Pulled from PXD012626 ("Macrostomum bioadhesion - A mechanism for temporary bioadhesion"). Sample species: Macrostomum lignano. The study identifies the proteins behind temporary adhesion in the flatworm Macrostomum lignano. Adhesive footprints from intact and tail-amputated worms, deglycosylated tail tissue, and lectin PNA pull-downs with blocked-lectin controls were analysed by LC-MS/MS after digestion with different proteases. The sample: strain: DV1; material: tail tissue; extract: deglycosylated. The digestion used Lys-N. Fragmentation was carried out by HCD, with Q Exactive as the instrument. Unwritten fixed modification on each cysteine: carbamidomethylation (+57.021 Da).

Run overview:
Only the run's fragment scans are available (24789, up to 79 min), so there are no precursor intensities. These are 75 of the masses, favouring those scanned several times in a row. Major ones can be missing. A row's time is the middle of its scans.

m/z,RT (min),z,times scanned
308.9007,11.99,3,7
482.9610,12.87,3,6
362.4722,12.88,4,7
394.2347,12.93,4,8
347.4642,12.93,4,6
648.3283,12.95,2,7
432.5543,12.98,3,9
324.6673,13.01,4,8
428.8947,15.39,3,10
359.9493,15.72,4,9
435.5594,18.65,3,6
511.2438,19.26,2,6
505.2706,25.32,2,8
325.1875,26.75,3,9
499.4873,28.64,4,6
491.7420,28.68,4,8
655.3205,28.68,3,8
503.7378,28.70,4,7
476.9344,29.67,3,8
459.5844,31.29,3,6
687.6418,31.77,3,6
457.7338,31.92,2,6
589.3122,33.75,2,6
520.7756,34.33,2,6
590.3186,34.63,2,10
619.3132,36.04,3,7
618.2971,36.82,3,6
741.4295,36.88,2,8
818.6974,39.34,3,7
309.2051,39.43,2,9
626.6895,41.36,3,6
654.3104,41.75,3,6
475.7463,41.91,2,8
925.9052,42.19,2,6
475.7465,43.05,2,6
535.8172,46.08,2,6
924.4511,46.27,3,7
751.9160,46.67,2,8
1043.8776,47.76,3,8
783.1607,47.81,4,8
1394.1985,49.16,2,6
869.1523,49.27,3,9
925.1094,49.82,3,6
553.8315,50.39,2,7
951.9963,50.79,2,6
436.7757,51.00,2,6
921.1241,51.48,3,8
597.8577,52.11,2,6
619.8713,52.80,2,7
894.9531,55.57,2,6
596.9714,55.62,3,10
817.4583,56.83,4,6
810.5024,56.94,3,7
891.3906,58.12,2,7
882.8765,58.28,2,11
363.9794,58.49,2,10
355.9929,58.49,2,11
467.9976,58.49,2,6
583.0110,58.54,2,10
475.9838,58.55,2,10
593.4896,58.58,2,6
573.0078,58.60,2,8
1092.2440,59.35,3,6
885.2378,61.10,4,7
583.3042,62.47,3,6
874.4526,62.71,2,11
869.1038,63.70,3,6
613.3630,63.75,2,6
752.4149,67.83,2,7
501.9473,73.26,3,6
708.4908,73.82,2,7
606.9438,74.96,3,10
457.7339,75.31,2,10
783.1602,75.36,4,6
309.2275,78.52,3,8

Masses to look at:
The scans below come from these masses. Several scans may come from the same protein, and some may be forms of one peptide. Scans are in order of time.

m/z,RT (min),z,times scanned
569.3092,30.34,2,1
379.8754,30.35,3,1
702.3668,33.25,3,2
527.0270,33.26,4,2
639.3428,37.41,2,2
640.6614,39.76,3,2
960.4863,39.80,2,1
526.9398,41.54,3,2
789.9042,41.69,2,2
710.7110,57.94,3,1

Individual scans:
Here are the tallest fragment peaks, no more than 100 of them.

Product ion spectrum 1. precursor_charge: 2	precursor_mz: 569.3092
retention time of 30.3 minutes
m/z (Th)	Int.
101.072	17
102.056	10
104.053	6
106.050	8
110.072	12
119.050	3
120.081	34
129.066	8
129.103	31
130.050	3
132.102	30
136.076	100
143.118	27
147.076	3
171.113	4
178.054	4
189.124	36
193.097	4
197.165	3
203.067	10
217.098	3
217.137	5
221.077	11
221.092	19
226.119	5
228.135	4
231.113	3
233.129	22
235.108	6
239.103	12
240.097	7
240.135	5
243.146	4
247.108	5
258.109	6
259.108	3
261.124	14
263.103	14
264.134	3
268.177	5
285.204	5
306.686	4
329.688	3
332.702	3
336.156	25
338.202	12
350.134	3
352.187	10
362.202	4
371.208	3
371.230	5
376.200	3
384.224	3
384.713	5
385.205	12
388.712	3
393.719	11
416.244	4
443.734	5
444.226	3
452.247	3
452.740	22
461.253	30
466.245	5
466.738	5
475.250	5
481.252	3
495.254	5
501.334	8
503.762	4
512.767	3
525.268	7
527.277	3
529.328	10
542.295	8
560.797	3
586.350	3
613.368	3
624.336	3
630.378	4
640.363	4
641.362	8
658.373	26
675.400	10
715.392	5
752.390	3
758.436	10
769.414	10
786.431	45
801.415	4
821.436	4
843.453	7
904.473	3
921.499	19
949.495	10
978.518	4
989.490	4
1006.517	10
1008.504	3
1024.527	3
Best hit: KRMIEQYGL
Confidence: 99%
What each peak is:
136.076 → Imm-Y
786.431 → b6
189.124 → y2
132.102 → y1
658.373 → b5
921.499 → a7
101.072 → Imm-Q
385.205 → b6-NH3²⁺
393.719 → b6²⁺
1006.517 → b8
352.187 → y3
758.436 → a6
949.495 → b7
102.056 → Imm-E
529.328 → b4
501.334 → a4
104.053 → Imm-M
475.250 → b7²⁺
466.245 → b7-H2O²⁺
285.204 → b2
268.177 → b2-NH3
384.713 → b6-H2O²⁺
466.738 → b7-NH3²⁺
640.363 → b5-H2O
630.378 → a5
171.113 → y2-H2O
503.762 → b8²⁺
978.518 → a8
416.244 → b3
989.490 → b8-NH3
560.797 → precursor-NH3²⁺
329.688 → b5²⁺

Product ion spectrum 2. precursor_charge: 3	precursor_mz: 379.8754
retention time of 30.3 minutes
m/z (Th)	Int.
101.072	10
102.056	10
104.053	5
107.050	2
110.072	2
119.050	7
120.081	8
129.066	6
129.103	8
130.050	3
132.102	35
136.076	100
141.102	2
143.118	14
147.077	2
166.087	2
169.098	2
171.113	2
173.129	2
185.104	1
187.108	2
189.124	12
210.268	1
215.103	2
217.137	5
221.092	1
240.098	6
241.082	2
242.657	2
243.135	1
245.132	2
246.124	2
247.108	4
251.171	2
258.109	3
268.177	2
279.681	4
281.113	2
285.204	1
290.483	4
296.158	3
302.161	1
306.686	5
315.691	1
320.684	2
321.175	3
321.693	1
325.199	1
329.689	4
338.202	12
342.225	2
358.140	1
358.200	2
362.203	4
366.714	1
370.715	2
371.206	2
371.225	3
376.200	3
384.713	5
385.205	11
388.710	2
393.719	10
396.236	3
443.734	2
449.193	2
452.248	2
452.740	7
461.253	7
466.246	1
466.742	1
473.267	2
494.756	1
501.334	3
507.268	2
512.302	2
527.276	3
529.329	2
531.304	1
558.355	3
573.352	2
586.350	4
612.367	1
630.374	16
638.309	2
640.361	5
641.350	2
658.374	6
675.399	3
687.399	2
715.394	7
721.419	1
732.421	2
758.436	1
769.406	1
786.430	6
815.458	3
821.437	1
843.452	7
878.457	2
The same neutral mass as scan 1, in a different charge state and at about the same time. The peaks in common include scan 1's b2, b4, b5, b5²⁺, b6, b6²⁺, y1 and y2.
Best hit: KRMIEQYGL
Confidence: 99%
What each peak is:
136.076 → Imm-Y
132.102 → y1
630.374 → a5
189.124 → y2
385.205 → b6-NH3²⁺
393.719 → b6²⁺
101.072 → Imm-Q
102.056 → Imm-E
786.430 → b6
658.374 → b5
240.098 → int. EQ-H2O
104.053 → Imm-M
384.713 → b6-H2O²⁺
217.137 → int. MI-CO
640.361 → b5-H2O
329.689 → b5²⁺
258.109 → int. EQ
501.334 → a4
321.175 → b5-NH3²⁺
529.329 → b4
641.350 → b5-NH3
268.177 → b2-NH3
320.684 → b5-H2O²⁺
512.302 → b4-NH3
171.113 → y2-H2O
245.132 → int. MI
466.246 → b7-H2O²⁺
466.742 → b7-NH3²⁺
769.406 → b6-NH3
221.092 → int. YG
758.436 → a6
285.204 → b2
243.135 → int. IE
494.756 → b8-H2O²⁺

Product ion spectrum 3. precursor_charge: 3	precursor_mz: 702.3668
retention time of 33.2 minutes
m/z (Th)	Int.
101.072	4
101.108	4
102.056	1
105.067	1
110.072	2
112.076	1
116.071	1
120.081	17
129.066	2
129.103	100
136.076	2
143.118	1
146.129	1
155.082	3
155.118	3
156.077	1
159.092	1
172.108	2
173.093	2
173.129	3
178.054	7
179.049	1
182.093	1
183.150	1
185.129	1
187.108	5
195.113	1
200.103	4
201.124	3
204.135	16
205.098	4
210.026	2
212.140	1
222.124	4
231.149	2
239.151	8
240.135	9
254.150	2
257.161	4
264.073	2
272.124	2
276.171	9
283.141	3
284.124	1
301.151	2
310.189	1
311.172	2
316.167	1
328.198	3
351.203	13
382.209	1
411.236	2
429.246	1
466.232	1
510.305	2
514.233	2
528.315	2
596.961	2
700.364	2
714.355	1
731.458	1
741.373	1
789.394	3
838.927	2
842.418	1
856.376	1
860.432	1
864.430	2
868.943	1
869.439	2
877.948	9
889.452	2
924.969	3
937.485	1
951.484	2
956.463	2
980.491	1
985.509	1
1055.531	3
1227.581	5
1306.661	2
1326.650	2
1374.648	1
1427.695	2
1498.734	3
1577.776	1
Best hit: KQATVGDVNTARPGMLDFKG
Confidence: 99%
What each peak is:
120.081 → Imm-F
204.135 → y2
351.203 → y3
877.948 → b17²⁺
240.135 → b2-NH3
239.151 → b2-H2O
187.108 → y2-NH3
257.161 → b2
101.072 → Imm-Q
101.108 → a1
328.198 → b3
789.394 → y15²⁺
924.969 → y18²⁺
283.141 → int. QAT-H2O
528.315 → b5
700.364 → b7
272.124 → int. VGD
869.439 → b17-NH3²⁺
514.233 → int. PGMLD
311.172 → b3-NH3
864.430 → y8
301.151 → int. QAT
951.484 → b18²⁺
1306.661 → y12
838.927 → y16²⁺
889.452 → y17²⁺
510.305 → b5-H2O
411.236 → b4-H2O
310.189 → b3-H2O
980.491 → y19-NH3²⁺
429.246 → b4
1577.776 → y15
466.232 → y4
868.943 → b17-H2O²⁺

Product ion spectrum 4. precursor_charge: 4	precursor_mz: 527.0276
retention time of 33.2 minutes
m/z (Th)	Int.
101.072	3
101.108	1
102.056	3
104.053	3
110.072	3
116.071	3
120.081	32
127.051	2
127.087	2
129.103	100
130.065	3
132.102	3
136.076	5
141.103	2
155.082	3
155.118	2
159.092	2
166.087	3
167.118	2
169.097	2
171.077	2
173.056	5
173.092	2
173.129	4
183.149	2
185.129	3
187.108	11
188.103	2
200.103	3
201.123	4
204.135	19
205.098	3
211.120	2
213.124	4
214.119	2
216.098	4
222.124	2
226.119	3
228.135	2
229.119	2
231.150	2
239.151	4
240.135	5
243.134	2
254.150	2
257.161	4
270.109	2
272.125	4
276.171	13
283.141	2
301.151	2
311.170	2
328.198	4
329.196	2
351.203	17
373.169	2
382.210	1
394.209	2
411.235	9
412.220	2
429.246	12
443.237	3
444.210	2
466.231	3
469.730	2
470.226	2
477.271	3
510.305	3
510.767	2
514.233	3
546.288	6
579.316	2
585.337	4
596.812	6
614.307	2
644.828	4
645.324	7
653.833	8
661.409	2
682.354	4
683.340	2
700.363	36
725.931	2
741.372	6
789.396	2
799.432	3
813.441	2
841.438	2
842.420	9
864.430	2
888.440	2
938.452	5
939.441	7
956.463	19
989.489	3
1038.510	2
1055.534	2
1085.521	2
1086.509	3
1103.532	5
Same neutral mass as scan 3, in a different charge state and at about the same time. The peaks in common include that scan's b3, b4, b7, y2, y3, y4, y8 and y15²⁺.
Best hit: KQATVGDVNTARPGMLDFKG
Confidence: 99%
What each peak is:
700.363 → b7
120.081 → Imm-F
204.135 → y2
351.203 → y3
276.171 → int. FK
429.246 → b4
187.108 → y2-NH3
411.235 → b4-H2O
653.833 → y12²⁺
645.324 → y12-NH3²⁺
596.812 → y11²⁺
546.288 → y10²⁺
240.135 → b2-NH3
173.056 → int. GD
644.828 → y12-H2O²⁺
239.151 → b2-H2O
328.198 → b3
173.129 → int. TV-CO
201.123 → int. TV
272.125 → int. VGD
585.337 → b6
257.161 → b2
682.354 → b7-H2O
216.098 → int. NT
443.237 → int. NTAR
510.305 → b5-H2O
514.233 → int. PGMLD
466.231 → y4
799.432 → b8
104.053 → Imm-M
155.082 → int. PG
200.103 → int. QA
101.072 → Imm-Q
864.430 → y8
214.119 → int. VN
683.340 → b7-NH3
283.141 → int. QAT-H2O
188.103 → int. NT-CO
412.220 → b4-NH3
579.316 → y5
789.396 → y15²⁺
301.151 → int. QAT
311.170 → b3-NH3
229.119 → int. LD
510.767 → y9²⁺
329.196 → int. TAR
127.087 → int. PG-CO
173.092 → int. AT
101.108 → a1

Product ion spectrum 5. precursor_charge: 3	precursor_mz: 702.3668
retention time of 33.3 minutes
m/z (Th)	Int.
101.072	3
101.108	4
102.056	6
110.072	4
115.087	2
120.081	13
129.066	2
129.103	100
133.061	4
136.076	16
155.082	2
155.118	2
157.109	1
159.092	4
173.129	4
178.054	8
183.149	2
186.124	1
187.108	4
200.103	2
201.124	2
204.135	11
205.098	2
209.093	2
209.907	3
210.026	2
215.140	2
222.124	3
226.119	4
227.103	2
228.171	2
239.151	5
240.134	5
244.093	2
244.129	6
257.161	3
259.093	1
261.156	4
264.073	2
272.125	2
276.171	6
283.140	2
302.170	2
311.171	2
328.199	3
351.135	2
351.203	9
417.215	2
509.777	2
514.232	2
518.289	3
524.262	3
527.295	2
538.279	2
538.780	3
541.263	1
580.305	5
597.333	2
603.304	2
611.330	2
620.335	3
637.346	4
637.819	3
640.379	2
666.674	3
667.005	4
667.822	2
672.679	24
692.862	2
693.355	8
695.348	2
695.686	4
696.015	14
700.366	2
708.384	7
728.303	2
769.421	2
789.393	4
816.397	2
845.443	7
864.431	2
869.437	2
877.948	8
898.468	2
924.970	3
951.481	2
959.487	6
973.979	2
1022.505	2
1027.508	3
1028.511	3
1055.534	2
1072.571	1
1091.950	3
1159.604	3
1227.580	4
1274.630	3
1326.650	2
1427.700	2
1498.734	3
Same precursor as scan 3 and at about the same time. Shared peaks include that scan's b7, b17²⁺, b18²⁺, y2, y3, y8, y15²⁺ and y18²⁺.
Best hit: KQATVGDVNTARPGMLDFKG
Confidence: 90%
What each peak is:
120.081 → Imm-F
204.135 → y2
351.203 → y3
877.948 → b17²⁺
240.134 → b2-NH3
239.151 → b2-H2O
101.108 → a1
789.393 → y15²⁺
187.108 → y2-NH3
101.072 → Imm-Q
257.161 → b2
924.970 → y18²⁺
328.199 → b3
951.481 → b18²⁺
869.437 → b17-NH3²⁺
700.366 → b7
864.431 → y8
311.171 → b3-NH3
186.124 → y2-H2O

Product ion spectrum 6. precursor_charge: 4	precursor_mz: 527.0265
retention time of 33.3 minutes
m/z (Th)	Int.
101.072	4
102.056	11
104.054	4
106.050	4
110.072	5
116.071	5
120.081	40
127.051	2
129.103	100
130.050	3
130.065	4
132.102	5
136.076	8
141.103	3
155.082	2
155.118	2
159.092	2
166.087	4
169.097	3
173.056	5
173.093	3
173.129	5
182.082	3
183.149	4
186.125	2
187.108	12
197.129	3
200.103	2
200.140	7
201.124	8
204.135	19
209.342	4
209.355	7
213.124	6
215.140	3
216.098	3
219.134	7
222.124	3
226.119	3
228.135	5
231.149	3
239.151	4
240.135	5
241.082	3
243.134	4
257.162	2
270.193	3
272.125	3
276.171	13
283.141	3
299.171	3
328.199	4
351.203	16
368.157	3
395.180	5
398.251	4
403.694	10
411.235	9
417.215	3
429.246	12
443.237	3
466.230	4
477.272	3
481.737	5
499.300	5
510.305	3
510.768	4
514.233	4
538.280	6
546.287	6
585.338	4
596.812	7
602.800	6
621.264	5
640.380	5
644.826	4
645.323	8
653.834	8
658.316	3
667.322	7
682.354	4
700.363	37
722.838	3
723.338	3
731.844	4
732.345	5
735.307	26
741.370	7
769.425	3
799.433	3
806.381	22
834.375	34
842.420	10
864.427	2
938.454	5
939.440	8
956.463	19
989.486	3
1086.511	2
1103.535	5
The same neutral mass as scan 3, in a different charge state and at about the same time. Shared peaks include scan 3's b2, b3, b4, b7, y2, y3, y4 and y8.
Best hit: KQATVGDVNTARPGMLDFKG
Confidence: 99%
What each peak is:
120.081 → Imm-F
700.363 → b7
204.135 → y2
351.203 → y3
187.108 → y2-NH3
429.246 → b4
411.235 → b4-H2O
653.834 → y12²⁺
645.323 → y12-NH3²⁺
596.812 → y11²⁺
546.287 → y10²⁺
240.135 → b2-NH3
101.072 → Imm-Q
644.826 → y12-H2O²⁺
328.199 → b3
239.151 → b2-H2O
104.054 → Imm-M
514.233 → int. PGMLD
682.354 → b7-H2O
510.768 → y9²⁺
585.338 → b6
466.230 → y4
510.305 → b5-H2O
272.125 → int. VGD
443.237 → int. NTAR
799.433 → b8
257.162 → b2
186.125 → y2-H2O
864.427 → y8

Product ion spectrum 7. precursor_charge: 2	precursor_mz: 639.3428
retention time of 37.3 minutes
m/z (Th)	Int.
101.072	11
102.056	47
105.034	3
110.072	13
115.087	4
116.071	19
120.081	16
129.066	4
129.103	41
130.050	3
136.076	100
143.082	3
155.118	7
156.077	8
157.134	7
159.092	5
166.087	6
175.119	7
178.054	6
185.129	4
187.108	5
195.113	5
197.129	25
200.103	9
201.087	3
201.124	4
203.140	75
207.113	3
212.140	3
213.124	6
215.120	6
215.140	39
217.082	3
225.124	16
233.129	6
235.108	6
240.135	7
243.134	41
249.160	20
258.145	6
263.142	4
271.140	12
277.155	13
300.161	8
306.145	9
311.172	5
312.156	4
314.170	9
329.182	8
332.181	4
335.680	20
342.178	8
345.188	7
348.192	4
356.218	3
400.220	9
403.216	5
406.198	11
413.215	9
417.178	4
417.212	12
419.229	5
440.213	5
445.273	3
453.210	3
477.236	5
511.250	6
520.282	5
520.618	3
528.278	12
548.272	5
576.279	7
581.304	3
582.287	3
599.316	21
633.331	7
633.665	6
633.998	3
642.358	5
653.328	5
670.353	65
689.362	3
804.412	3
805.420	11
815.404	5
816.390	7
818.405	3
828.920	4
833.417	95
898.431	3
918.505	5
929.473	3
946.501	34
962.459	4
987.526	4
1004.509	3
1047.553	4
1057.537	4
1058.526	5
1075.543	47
Best hit: KEAAQAAYIELA
Confidence: 99%
What each peak is:
136.076 → Imm-Y
833.417 → b8
203.140 → y2
670.353 → b7
1075.543 → b10
102.056 → Imm-E
243.134 → int. IE
215.140 → int. IE-CO
946.501 → b9
599.316 → b6
335.680 → b7²⁺
249.160 → int. YI-CO
225.124 → int. IE-H2O
277.155 → int. YI
271.140 → int. AAQ
417.212 → b8²⁺
528.278 → b5
805.420 → a8
406.198 → int. YIE
101.072 → Imm-Q
306.145 → int. AAY
200.103 → int. AQ
400.220 → b4
314.170 → y3-H2O
329.182 → b3
342.178 → int. AAQA
300.161 → b6²⁺
240.135 → b2-H2O
816.390 → b8-NH3
258.145 → b2
235.108 → int. AY
511.250 → b5-NH3
815.404 → b8-H2O
477.236 → int. AYIE
1058.526 → b10-NH3
653.328 → b7-NH3
311.172 → b3-H2O
642.358 → a7
419.229 → int. AAYI
918.505 → a9
1057.537 → b10-H2O
312.156 → b3-NH3
115.087 → int. AA-CO
185.129 → y2-H2O
332.181 → y3
1047.553 → a10
348.192 → int. AYI
581.304 → b6-H2O
143.082 → int. AA
201.087 → int. EA
582.287 → b6-NH3
356.218 → int. IEL
207.113 → int. AY-CO
929.473 → b9-NH3

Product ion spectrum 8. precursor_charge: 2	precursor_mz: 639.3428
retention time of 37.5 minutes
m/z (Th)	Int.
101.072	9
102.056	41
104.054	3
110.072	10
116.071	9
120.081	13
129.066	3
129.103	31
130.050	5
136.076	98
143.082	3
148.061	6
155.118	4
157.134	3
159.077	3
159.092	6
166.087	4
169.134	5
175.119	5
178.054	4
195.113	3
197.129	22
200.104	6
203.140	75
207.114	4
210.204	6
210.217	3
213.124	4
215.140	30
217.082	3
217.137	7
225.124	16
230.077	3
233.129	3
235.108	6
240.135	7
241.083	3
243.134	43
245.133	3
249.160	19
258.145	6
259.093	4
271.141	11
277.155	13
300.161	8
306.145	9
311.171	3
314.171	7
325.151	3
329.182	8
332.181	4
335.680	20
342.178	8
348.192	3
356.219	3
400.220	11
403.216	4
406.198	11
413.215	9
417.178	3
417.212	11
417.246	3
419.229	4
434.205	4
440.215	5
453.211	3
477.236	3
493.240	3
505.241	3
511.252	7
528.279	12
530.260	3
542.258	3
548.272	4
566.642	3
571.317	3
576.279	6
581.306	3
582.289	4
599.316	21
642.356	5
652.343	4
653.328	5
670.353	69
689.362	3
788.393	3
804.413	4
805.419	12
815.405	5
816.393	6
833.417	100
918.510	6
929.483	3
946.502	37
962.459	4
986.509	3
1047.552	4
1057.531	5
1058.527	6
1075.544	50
The same precursor as scan 7 and at about the same time. The peaks in common include that scan's b7, b7²⁺, b8, b8²⁺, b9, b10, y2 and y3.
Best hit: KEAAQAAYIELA
Confidence: 99%
What each peak is:
833.417 → b8
136.076 → Imm-Y
203.140 → y2
670.353 → b7
1075.544 → b10
243.134 → int. IE
102.056 → Imm-E
946.502 → b9
215.140 → int. IE-CO
599.316 → b6
335.680 → b7²⁺
249.160 → int. YI-CO
225.124 → int. IE-H2O
277.155 → int. YI
805.419 → a8
528.279 → b5
406.198 → int. YIE
271.141 → int. AAQ
400.220 → b4
417.212 → b8²⁺
101.072 → Imm-Q
306.145 → int. AAY
329.182 → b3
342.178 → int. AAQA
300.161 → b6²⁺
314.171 → y3-H2O
511.252 → b5-NH3
240.135 → b2-H2O
200.104 → int. AQ
235.108 → int. AY
816.393 → b8-NH3
1058.527 → b10-H2O M+1
918.510 → a9
258.145 → b2
815.405 → b8-H2O
1057.531 → b10-H2O
642.356 → a7
653.328 → b7-NH3
419.229 → int. AAYI
582.289 → b6-NH3
434.205 → int. QAAY
652.343 → b7-H2O
1047.552 → a10
332.181 → y3
207.114 → int. AY-CO
477.236 → int. AYIE
571.317 → a6
356.219 → int. IEL
143.082 → int. AA
311.171 → b3-H2O
929.483 → b9-NH3
581.306 → b6-H2O
348.192 → int. AYI

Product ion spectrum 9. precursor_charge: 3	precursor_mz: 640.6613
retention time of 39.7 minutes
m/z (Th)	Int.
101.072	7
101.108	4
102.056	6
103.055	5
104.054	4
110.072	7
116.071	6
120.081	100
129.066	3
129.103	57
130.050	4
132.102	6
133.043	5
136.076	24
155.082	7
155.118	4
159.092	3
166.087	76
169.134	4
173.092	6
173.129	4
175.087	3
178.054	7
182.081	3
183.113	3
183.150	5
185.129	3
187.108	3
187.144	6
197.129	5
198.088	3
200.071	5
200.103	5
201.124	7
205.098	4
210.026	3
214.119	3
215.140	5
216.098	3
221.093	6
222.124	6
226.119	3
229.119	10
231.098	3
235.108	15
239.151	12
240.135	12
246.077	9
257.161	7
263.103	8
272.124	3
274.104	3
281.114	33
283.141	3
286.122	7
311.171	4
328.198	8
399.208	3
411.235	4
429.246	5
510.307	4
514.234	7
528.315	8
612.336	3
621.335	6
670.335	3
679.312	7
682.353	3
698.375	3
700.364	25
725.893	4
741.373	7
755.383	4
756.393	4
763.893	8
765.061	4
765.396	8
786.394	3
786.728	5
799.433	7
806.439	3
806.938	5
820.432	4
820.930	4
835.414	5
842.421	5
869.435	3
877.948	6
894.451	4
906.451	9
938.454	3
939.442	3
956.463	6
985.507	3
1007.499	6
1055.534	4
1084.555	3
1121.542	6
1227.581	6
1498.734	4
Against scan 6, this peptide measures about 185.11 Da lighter. Recurring here: scan 6's b2, b3, b4, b7 and b8. Moved by the same mass: scan 6's y3 to 166.087 (y1 here), y4 to 281.114 (y2 here), y8 to 679.312 (y6 here).
Best hit: KQATVGDVNTARPGMLDF
Confidence: 99%
What each peak is:
120.081 → Imm-F
166.087 → y1
281.114 → y2
700.364 → b7
240.135 → b2-NH3
239.151 → b2-H2O
229.119 → int. LD
906.451 → y8
528.315 → b5
263.103 → y2-H2O
763.893 → b15²⁺
328.198 → b3
514.234 → int. PGMLD
101.072 → Imm-Q
155.082 → int. PG
201.124 → int. TV
799.433 → b8
257.161 → b2
286.122 → int. PGM
679.312 → y6
1121.542 → y10
1007.499 → y9
621.335 → b12²⁺
877.948 → b17²⁺
173.092 → int. AT
429.246 → b4
835.414 → y7
200.103 → int. QA
820.930 → b16²⁺ M+1
411.235 → b4-H2O
311.171 → b3-NH3
104.054 → Imm-M
820.432 → b16²⁺
101.108 → a1
173.129 → int. TV-CO
510.307 → b5-H2O
755.383 → b15-NH3²⁺
272.124 → int. VGD
216.098 → int. NT
698.375 → b14²⁺
682.353 → b7-H2O
183.113 → int. TV-H2O
869.435 → b17-NH3²⁺
198.088 → int. NT-H2O
399.208 → int. PGML
214.119 → int. VN

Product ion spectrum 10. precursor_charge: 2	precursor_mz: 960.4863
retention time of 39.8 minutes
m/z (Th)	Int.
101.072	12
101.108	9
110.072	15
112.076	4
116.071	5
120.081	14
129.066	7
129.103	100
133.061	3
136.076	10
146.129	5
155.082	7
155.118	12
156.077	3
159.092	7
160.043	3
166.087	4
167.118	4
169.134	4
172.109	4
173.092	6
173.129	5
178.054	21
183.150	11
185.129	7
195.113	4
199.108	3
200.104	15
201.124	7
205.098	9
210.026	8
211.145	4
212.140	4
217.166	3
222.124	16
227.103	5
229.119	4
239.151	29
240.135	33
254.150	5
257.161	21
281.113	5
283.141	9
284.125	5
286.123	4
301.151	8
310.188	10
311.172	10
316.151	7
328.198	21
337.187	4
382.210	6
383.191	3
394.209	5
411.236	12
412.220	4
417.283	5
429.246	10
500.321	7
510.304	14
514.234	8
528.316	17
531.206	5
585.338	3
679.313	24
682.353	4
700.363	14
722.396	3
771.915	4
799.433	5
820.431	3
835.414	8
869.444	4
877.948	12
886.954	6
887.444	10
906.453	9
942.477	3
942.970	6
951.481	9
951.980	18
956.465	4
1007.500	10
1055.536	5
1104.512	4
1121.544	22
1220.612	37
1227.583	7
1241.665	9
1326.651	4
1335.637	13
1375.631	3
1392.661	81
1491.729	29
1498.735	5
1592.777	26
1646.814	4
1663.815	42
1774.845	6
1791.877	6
Same neutral mass as scan 9, in a different charge state and at about the same time. The peaks in common include scan 9's b17²⁺, y1, y2, y6, y7, y8, y9 and y10.
Best hit: KQATVGDVNTARPGMLDF
Confidence: 99%
What each peak is:
1392.661 → y13
1663.815 → y16
1220.612 → y11
240.135 → b2-NH3
239.151 → b2-H2O
1491.729 → y14
1592.777 → y15
679.313 → y6
1121.544 → y10
328.198 → b3
257.161 → b2
951.980 → precursor-NH3²⁺
528.316 → b5
200.104 → int. QA
510.304 → b5-H2O
700.363 → b7
120.081 → Imm-F
1335.637 → y12
877.948 → b17²⁺
411.236 → b4-H2O
101.072 → Imm-Q
311.172 → b3-NH3
1007.500 → y9
429.246 → b4
310.188 → b3-H2O
101.108 → a1
906.453 → y8
951.481 → precursor-H2O²⁺
283.141 → int. QAT-H2O
1241.665 → b12
514.234 → int. PGMLD
835.414 → y7
301.151 → int. QAT
500.321 → a5
201.124 → int. TV
155.082 → int. PG
1791.877 → y17
173.092 → int. AT
1774.845 → y17-NH3
799.433 → b8
173.129 → int. TV-CO
281.113 → y2
229.119 → int. LD
286.123 → int. PGM
172.109 → int. QA-CO
1104.512 → y10-NH3
412.220 → b4-NH3
166.087 → y1
682.353 → b7-H2O
820.431 → b16²⁺
1375.631 → y13-NH3
585.338 → b6

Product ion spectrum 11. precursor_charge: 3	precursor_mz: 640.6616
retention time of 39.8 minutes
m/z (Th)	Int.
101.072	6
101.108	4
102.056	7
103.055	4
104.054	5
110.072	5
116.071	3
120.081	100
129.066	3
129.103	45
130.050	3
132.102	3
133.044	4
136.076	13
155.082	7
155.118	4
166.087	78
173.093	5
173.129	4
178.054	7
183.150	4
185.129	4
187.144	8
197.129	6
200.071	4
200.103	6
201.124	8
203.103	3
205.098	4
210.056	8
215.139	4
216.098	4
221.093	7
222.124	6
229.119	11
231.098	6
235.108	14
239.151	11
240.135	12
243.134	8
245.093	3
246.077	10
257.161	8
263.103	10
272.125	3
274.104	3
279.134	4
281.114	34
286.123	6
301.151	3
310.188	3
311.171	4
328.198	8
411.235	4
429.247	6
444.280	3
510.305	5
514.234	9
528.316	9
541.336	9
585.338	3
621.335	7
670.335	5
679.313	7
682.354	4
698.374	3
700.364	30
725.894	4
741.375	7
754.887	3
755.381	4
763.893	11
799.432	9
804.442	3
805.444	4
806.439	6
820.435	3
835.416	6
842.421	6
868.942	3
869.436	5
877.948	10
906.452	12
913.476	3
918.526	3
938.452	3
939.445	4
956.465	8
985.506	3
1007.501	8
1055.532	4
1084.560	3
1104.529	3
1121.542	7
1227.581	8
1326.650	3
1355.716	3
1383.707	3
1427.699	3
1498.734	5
The same precursor as scan 9 and at about the same time. Recurring here: scan 9's b17²⁺, y1, y2, y6, y7, y8, y9 and y10.
Best hit: KQATVGDVNTARPGMLDF
Confidence: 99%
What each peak is:
120.081 → Imm-F
166.087 → y1
281.114 → y2
700.364 → b7
906.452 → y8
240.135 → b2-NH3
229.119 → int. LD
239.151 → b2-H2O
763.893 → b15²⁺
263.103 → y2-H2O
877.948 → b17²⁺
514.234 → int. PGMLD
528.316 → b5
799.432 → b8
1007.501 → y9
328.198 → b3
201.124 → int. TV
257.161 → b2
679.313 → y6
1121.542 → y10
155.082 → int. PG
621.335 → b12²⁺
101.072 → Imm-Q
286.123 → int. PGM
429.247 → b4
835.416 → y7
200.103 → int. QA
510.305 → b5-H2O
869.436 → b17-NH3²⁺
173.093 → int. AT
104.054 → Imm-M
311.171 → b3-NH3
411.235 → b4-H2O
755.381 → b15-NH3²⁺
682.354 → b7-H2O
173.129 → int. TV-CO
101.108 → a1
216.098 → int. NT
585.338 → b6
913.476 → b9
310.188 → b3-H2O
272.125 → int. VGD
820.435 → b16²⁺
754.887 → b15-H2O²⁺
868.942 → b17-H2O²⁺
301.151 → int. QAT
698.374 → b14²⁺

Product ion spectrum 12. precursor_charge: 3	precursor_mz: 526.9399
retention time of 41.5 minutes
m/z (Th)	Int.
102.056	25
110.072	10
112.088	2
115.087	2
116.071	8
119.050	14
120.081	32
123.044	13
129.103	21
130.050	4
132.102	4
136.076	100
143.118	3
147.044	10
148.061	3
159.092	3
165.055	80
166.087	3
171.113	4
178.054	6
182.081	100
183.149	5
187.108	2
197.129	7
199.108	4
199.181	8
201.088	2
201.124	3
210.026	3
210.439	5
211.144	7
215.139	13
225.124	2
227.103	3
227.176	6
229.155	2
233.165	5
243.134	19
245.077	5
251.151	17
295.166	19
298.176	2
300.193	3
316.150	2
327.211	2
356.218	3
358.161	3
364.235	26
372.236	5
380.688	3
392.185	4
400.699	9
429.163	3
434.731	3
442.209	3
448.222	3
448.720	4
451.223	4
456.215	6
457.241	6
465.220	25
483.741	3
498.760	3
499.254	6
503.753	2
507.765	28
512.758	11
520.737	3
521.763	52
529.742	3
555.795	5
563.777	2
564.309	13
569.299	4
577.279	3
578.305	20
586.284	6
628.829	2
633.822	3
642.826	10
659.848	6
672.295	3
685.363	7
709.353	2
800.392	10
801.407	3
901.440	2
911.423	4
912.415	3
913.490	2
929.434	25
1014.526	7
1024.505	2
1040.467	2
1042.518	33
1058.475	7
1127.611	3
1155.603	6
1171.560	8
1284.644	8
Best hit: KSRPTDDELLELY
Confidence: 99%
What each peak is:
182.081 → y1
136.076 → Imm-Y
521.763 → b9²⁺
1042.518 → b9
929.434 → b8
465.220 → b8²⁺
102.056 → Imm-E
578.305 → b10²⁺
295.166 → y2
243.134 → int. EL
215.139 → int. EL-CO
512.758 → b9-H2O²⁺
800.392 → b7
642.826 → b11²⁺
400.699 → b7²⁺
1284.644 → b11
199.181 → int. LL-CO
685.363 → b6
1014.526 → a9
456.215 → b8-H2O²⁺
1155.603 → b10
227.176 → int. LL
245.077 → int. DE
372.236 → b3
199.108 → b2-NH3
569.299 → b10-H2O²⁺
911.423 → b8-H2O
392.185 → b7-NH3²⁺
429.163 → int. PTDD
356.218 → int. ELL
912.415 → b8-NH3
1127.611 → a10
358.161 → int. DEL
633.822 → b11-H2O²⁺
901.440 → a8
1024.505 → b9-H2O
225.124 → int. EL-H2O
112.088 → Imm-R-NH3

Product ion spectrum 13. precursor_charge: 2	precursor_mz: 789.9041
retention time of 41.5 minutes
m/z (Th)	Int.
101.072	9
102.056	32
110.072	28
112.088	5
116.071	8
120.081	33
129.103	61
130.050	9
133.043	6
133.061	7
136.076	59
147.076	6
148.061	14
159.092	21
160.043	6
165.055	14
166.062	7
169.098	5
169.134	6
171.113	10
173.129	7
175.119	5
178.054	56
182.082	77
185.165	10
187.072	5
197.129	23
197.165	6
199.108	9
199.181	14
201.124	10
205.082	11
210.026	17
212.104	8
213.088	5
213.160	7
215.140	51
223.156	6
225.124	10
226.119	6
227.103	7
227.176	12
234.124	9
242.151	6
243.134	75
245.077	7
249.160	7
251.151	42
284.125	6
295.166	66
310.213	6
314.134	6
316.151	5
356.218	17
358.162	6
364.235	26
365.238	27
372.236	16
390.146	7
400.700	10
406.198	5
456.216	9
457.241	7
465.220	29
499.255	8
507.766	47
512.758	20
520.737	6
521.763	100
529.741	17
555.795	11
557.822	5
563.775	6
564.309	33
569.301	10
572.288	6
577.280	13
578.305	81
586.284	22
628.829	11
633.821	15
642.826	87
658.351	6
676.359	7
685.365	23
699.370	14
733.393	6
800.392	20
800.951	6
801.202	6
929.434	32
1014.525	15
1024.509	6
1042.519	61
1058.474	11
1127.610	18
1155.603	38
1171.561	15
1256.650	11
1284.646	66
The same neutral mass as scan 12, at another charge and at about the same time. Recurring here: that scan's b9, b9²⁺, b10, b10²⁺, b11, b11²⁺, y1 and y2.
Best hit: KSRPTDDELLELY
Confidence: 99%
What each peak is:
521.763 → b9²⁺
642.826 → b11²⁺
578.305 → b10²⁺
182.082 → y1
243.134 → int. EL
295.166 → y2
1284.646 → b11
1042.519 → b9
136.076 → Imm-Y
215.140 → int. EL-CO
1155.603 → b10
102.056 → Imm-E
929.434 → b8
465.220 → b8²⁺
685.365 → b6
800.392 → b7
512.758 → b9-H2O²⁺
1127.610 → a10
356.218 → int. ELL
372.236 → b3
633.821 → b11-H2O²⁺
1014.525 → a9
699.370 → b12²⁺
199.181 → int. LL-CO
227.176 → int. LL
1256.650 → a11
569.301 → b10-H2O²⁺
400.700 → b7²⁺
225.124 → int. EL-H2O
199.108 → b2-NH3
456.216 → b8-H2O²⁺
245.077 → int. DE
1024.509 → b9-H2O
358.162 → int. DEL
314.134 → int. PTD
112.088 → Imm-R-NH3
406.198 → y3-H2O

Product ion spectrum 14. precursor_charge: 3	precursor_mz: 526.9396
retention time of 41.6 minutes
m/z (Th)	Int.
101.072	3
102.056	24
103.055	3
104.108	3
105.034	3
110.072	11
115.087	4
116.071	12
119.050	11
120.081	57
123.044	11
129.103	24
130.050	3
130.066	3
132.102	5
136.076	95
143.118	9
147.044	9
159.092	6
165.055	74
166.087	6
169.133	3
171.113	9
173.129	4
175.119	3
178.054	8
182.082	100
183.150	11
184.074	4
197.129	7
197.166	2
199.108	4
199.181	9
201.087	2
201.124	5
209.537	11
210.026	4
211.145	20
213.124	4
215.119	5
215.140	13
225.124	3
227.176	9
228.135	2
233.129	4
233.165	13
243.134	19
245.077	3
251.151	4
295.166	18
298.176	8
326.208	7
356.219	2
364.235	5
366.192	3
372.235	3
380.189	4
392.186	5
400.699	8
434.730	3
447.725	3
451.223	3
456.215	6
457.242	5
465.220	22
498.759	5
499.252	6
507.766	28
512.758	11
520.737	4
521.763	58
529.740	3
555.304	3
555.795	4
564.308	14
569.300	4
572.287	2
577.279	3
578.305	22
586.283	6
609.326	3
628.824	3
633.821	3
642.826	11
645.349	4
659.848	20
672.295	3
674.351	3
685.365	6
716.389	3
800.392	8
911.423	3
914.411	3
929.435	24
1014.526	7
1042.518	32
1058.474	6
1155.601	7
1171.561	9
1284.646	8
Same precursor as scan 12 and at about the same time. The peaks in common include scan 12's b9, b9²⁺, b10, b10²⁺, b11, b11²⁺, y1 and y2.
Best hit: KSRPTDDELLELY
Confidence: 99%
What each peak is:
182.082 → y1
136.076 → Imm-Y
521.763 → b9²⁺
1042.518 → b9
102.056 → Imm-E
929.435 → b8
465.220 → b8²⁺
578.305 → b10²⁺
243.134 → int. EL
295.166 → y2
215.140 → int. EL-CO
642.826 → b11²⁺
512.758 → b9-H2O²⁺
227.176 → int. LL
199.181 → int. LL-CO
800.392 → b7
400.699 → b7²⁺
1284.646 → b11
1155.601 → b10
1014.526 → a9
456.215 → b8-H2O²⁺
685.365 → b6
392.186 → b7-NH3²⁺
569.300 → b10-H2O²⁺
199.108 → b2-NH3
245.077 → int. DE
372.235 → b3
633.821 → b11-H2O²⁺
911.423 → b8-H2O
225.124 → int. EL-H2O
356.219 → int. ELL

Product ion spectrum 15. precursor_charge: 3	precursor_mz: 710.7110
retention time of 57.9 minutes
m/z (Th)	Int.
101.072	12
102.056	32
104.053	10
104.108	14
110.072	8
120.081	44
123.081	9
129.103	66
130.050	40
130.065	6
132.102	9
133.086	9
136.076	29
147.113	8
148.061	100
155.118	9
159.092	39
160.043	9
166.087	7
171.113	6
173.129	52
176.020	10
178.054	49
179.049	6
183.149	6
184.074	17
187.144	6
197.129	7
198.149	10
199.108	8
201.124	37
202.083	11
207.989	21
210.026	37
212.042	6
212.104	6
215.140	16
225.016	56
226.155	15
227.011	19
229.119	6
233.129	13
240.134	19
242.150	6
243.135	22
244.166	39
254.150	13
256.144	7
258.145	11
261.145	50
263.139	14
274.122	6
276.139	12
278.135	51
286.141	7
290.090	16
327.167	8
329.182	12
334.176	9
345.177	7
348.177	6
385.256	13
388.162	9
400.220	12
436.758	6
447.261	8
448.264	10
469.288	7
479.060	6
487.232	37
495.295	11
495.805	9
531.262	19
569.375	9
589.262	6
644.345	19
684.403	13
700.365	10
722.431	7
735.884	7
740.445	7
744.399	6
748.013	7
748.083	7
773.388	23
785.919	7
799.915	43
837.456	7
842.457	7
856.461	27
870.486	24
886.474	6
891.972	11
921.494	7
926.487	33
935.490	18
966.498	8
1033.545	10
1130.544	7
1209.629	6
Best hit: KEAAMLELEDLRAQLASLE
Confidence: 99%
What each peak is:
148.061 → y1
261.145 → y2
799.915 → b14²⁺
130.050 → y1-H2O
926.487 → b17-H2O²⁺
102.056 → Imm-E
856.461 → b15²⁺
773.388 → b7
243.135 → y2-H2O
644.345 → b6
240.134 → b2-H2O
531.262 → b5
935.490 → b17²⁺
329.182 → b3
101.072 → Imm-Q
400.220 → b4
891.972 → b16²⁺
258.145 → b2
700.365 → b12²⁺
104.053 → Imm-M
1130.544 → b10
735.884 → b13²⁺
469.288 → int. LRAQ
886.474 → b8
348.177 → y3
274.122 → int. AAM

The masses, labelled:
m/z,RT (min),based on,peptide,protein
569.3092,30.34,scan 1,KRMIEQYGL,ACB domain-containing protein (A0A267GI81)
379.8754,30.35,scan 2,KRMIEQYGL,ACB domain-containing protein (A0A267GI81)
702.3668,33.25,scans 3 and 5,KQATVGDVNTARPGMLDFKG,ACB domain-containing protein (A0A267GI81)
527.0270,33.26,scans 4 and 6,KQATVGDVNTARPGMLDFKG,ACB domain-containing protein (A0A267GI81)
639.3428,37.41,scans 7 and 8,KEAAQAAYIELA,ACB domain-containing protein (A0A267GI81)
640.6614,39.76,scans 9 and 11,KQATVGDVNTARPGMLDF,ACB domain-containing protein (A0A267GI81)
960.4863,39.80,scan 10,KQATVGDVNTARPGMLDF,ACB domain-containing protein (A0A267GI81)
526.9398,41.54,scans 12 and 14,KSRPTDDELLELY,ACB domain-containing protein (A0A267GI81)
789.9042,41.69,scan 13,KSRPTDDELLELY,ACB domain-containing protein (A0A267GI81)
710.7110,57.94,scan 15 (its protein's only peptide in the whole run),KEAAMLELEDLRAQLASLE,non-specific serine/threonine protein kinase (A0A267EUD1) (rests on one peptide)

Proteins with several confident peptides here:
- Scans 1, 2, 3, 4, 5, 6, 7, 8, 9, 10, 11, 12, 13 and 14: 5 peptides of ACB domain-containing protein (BOX15_Mlig011452g1, A0A267GI81). These scans cover residues 14-26, 30-49 and 64-84 of its 84 residues.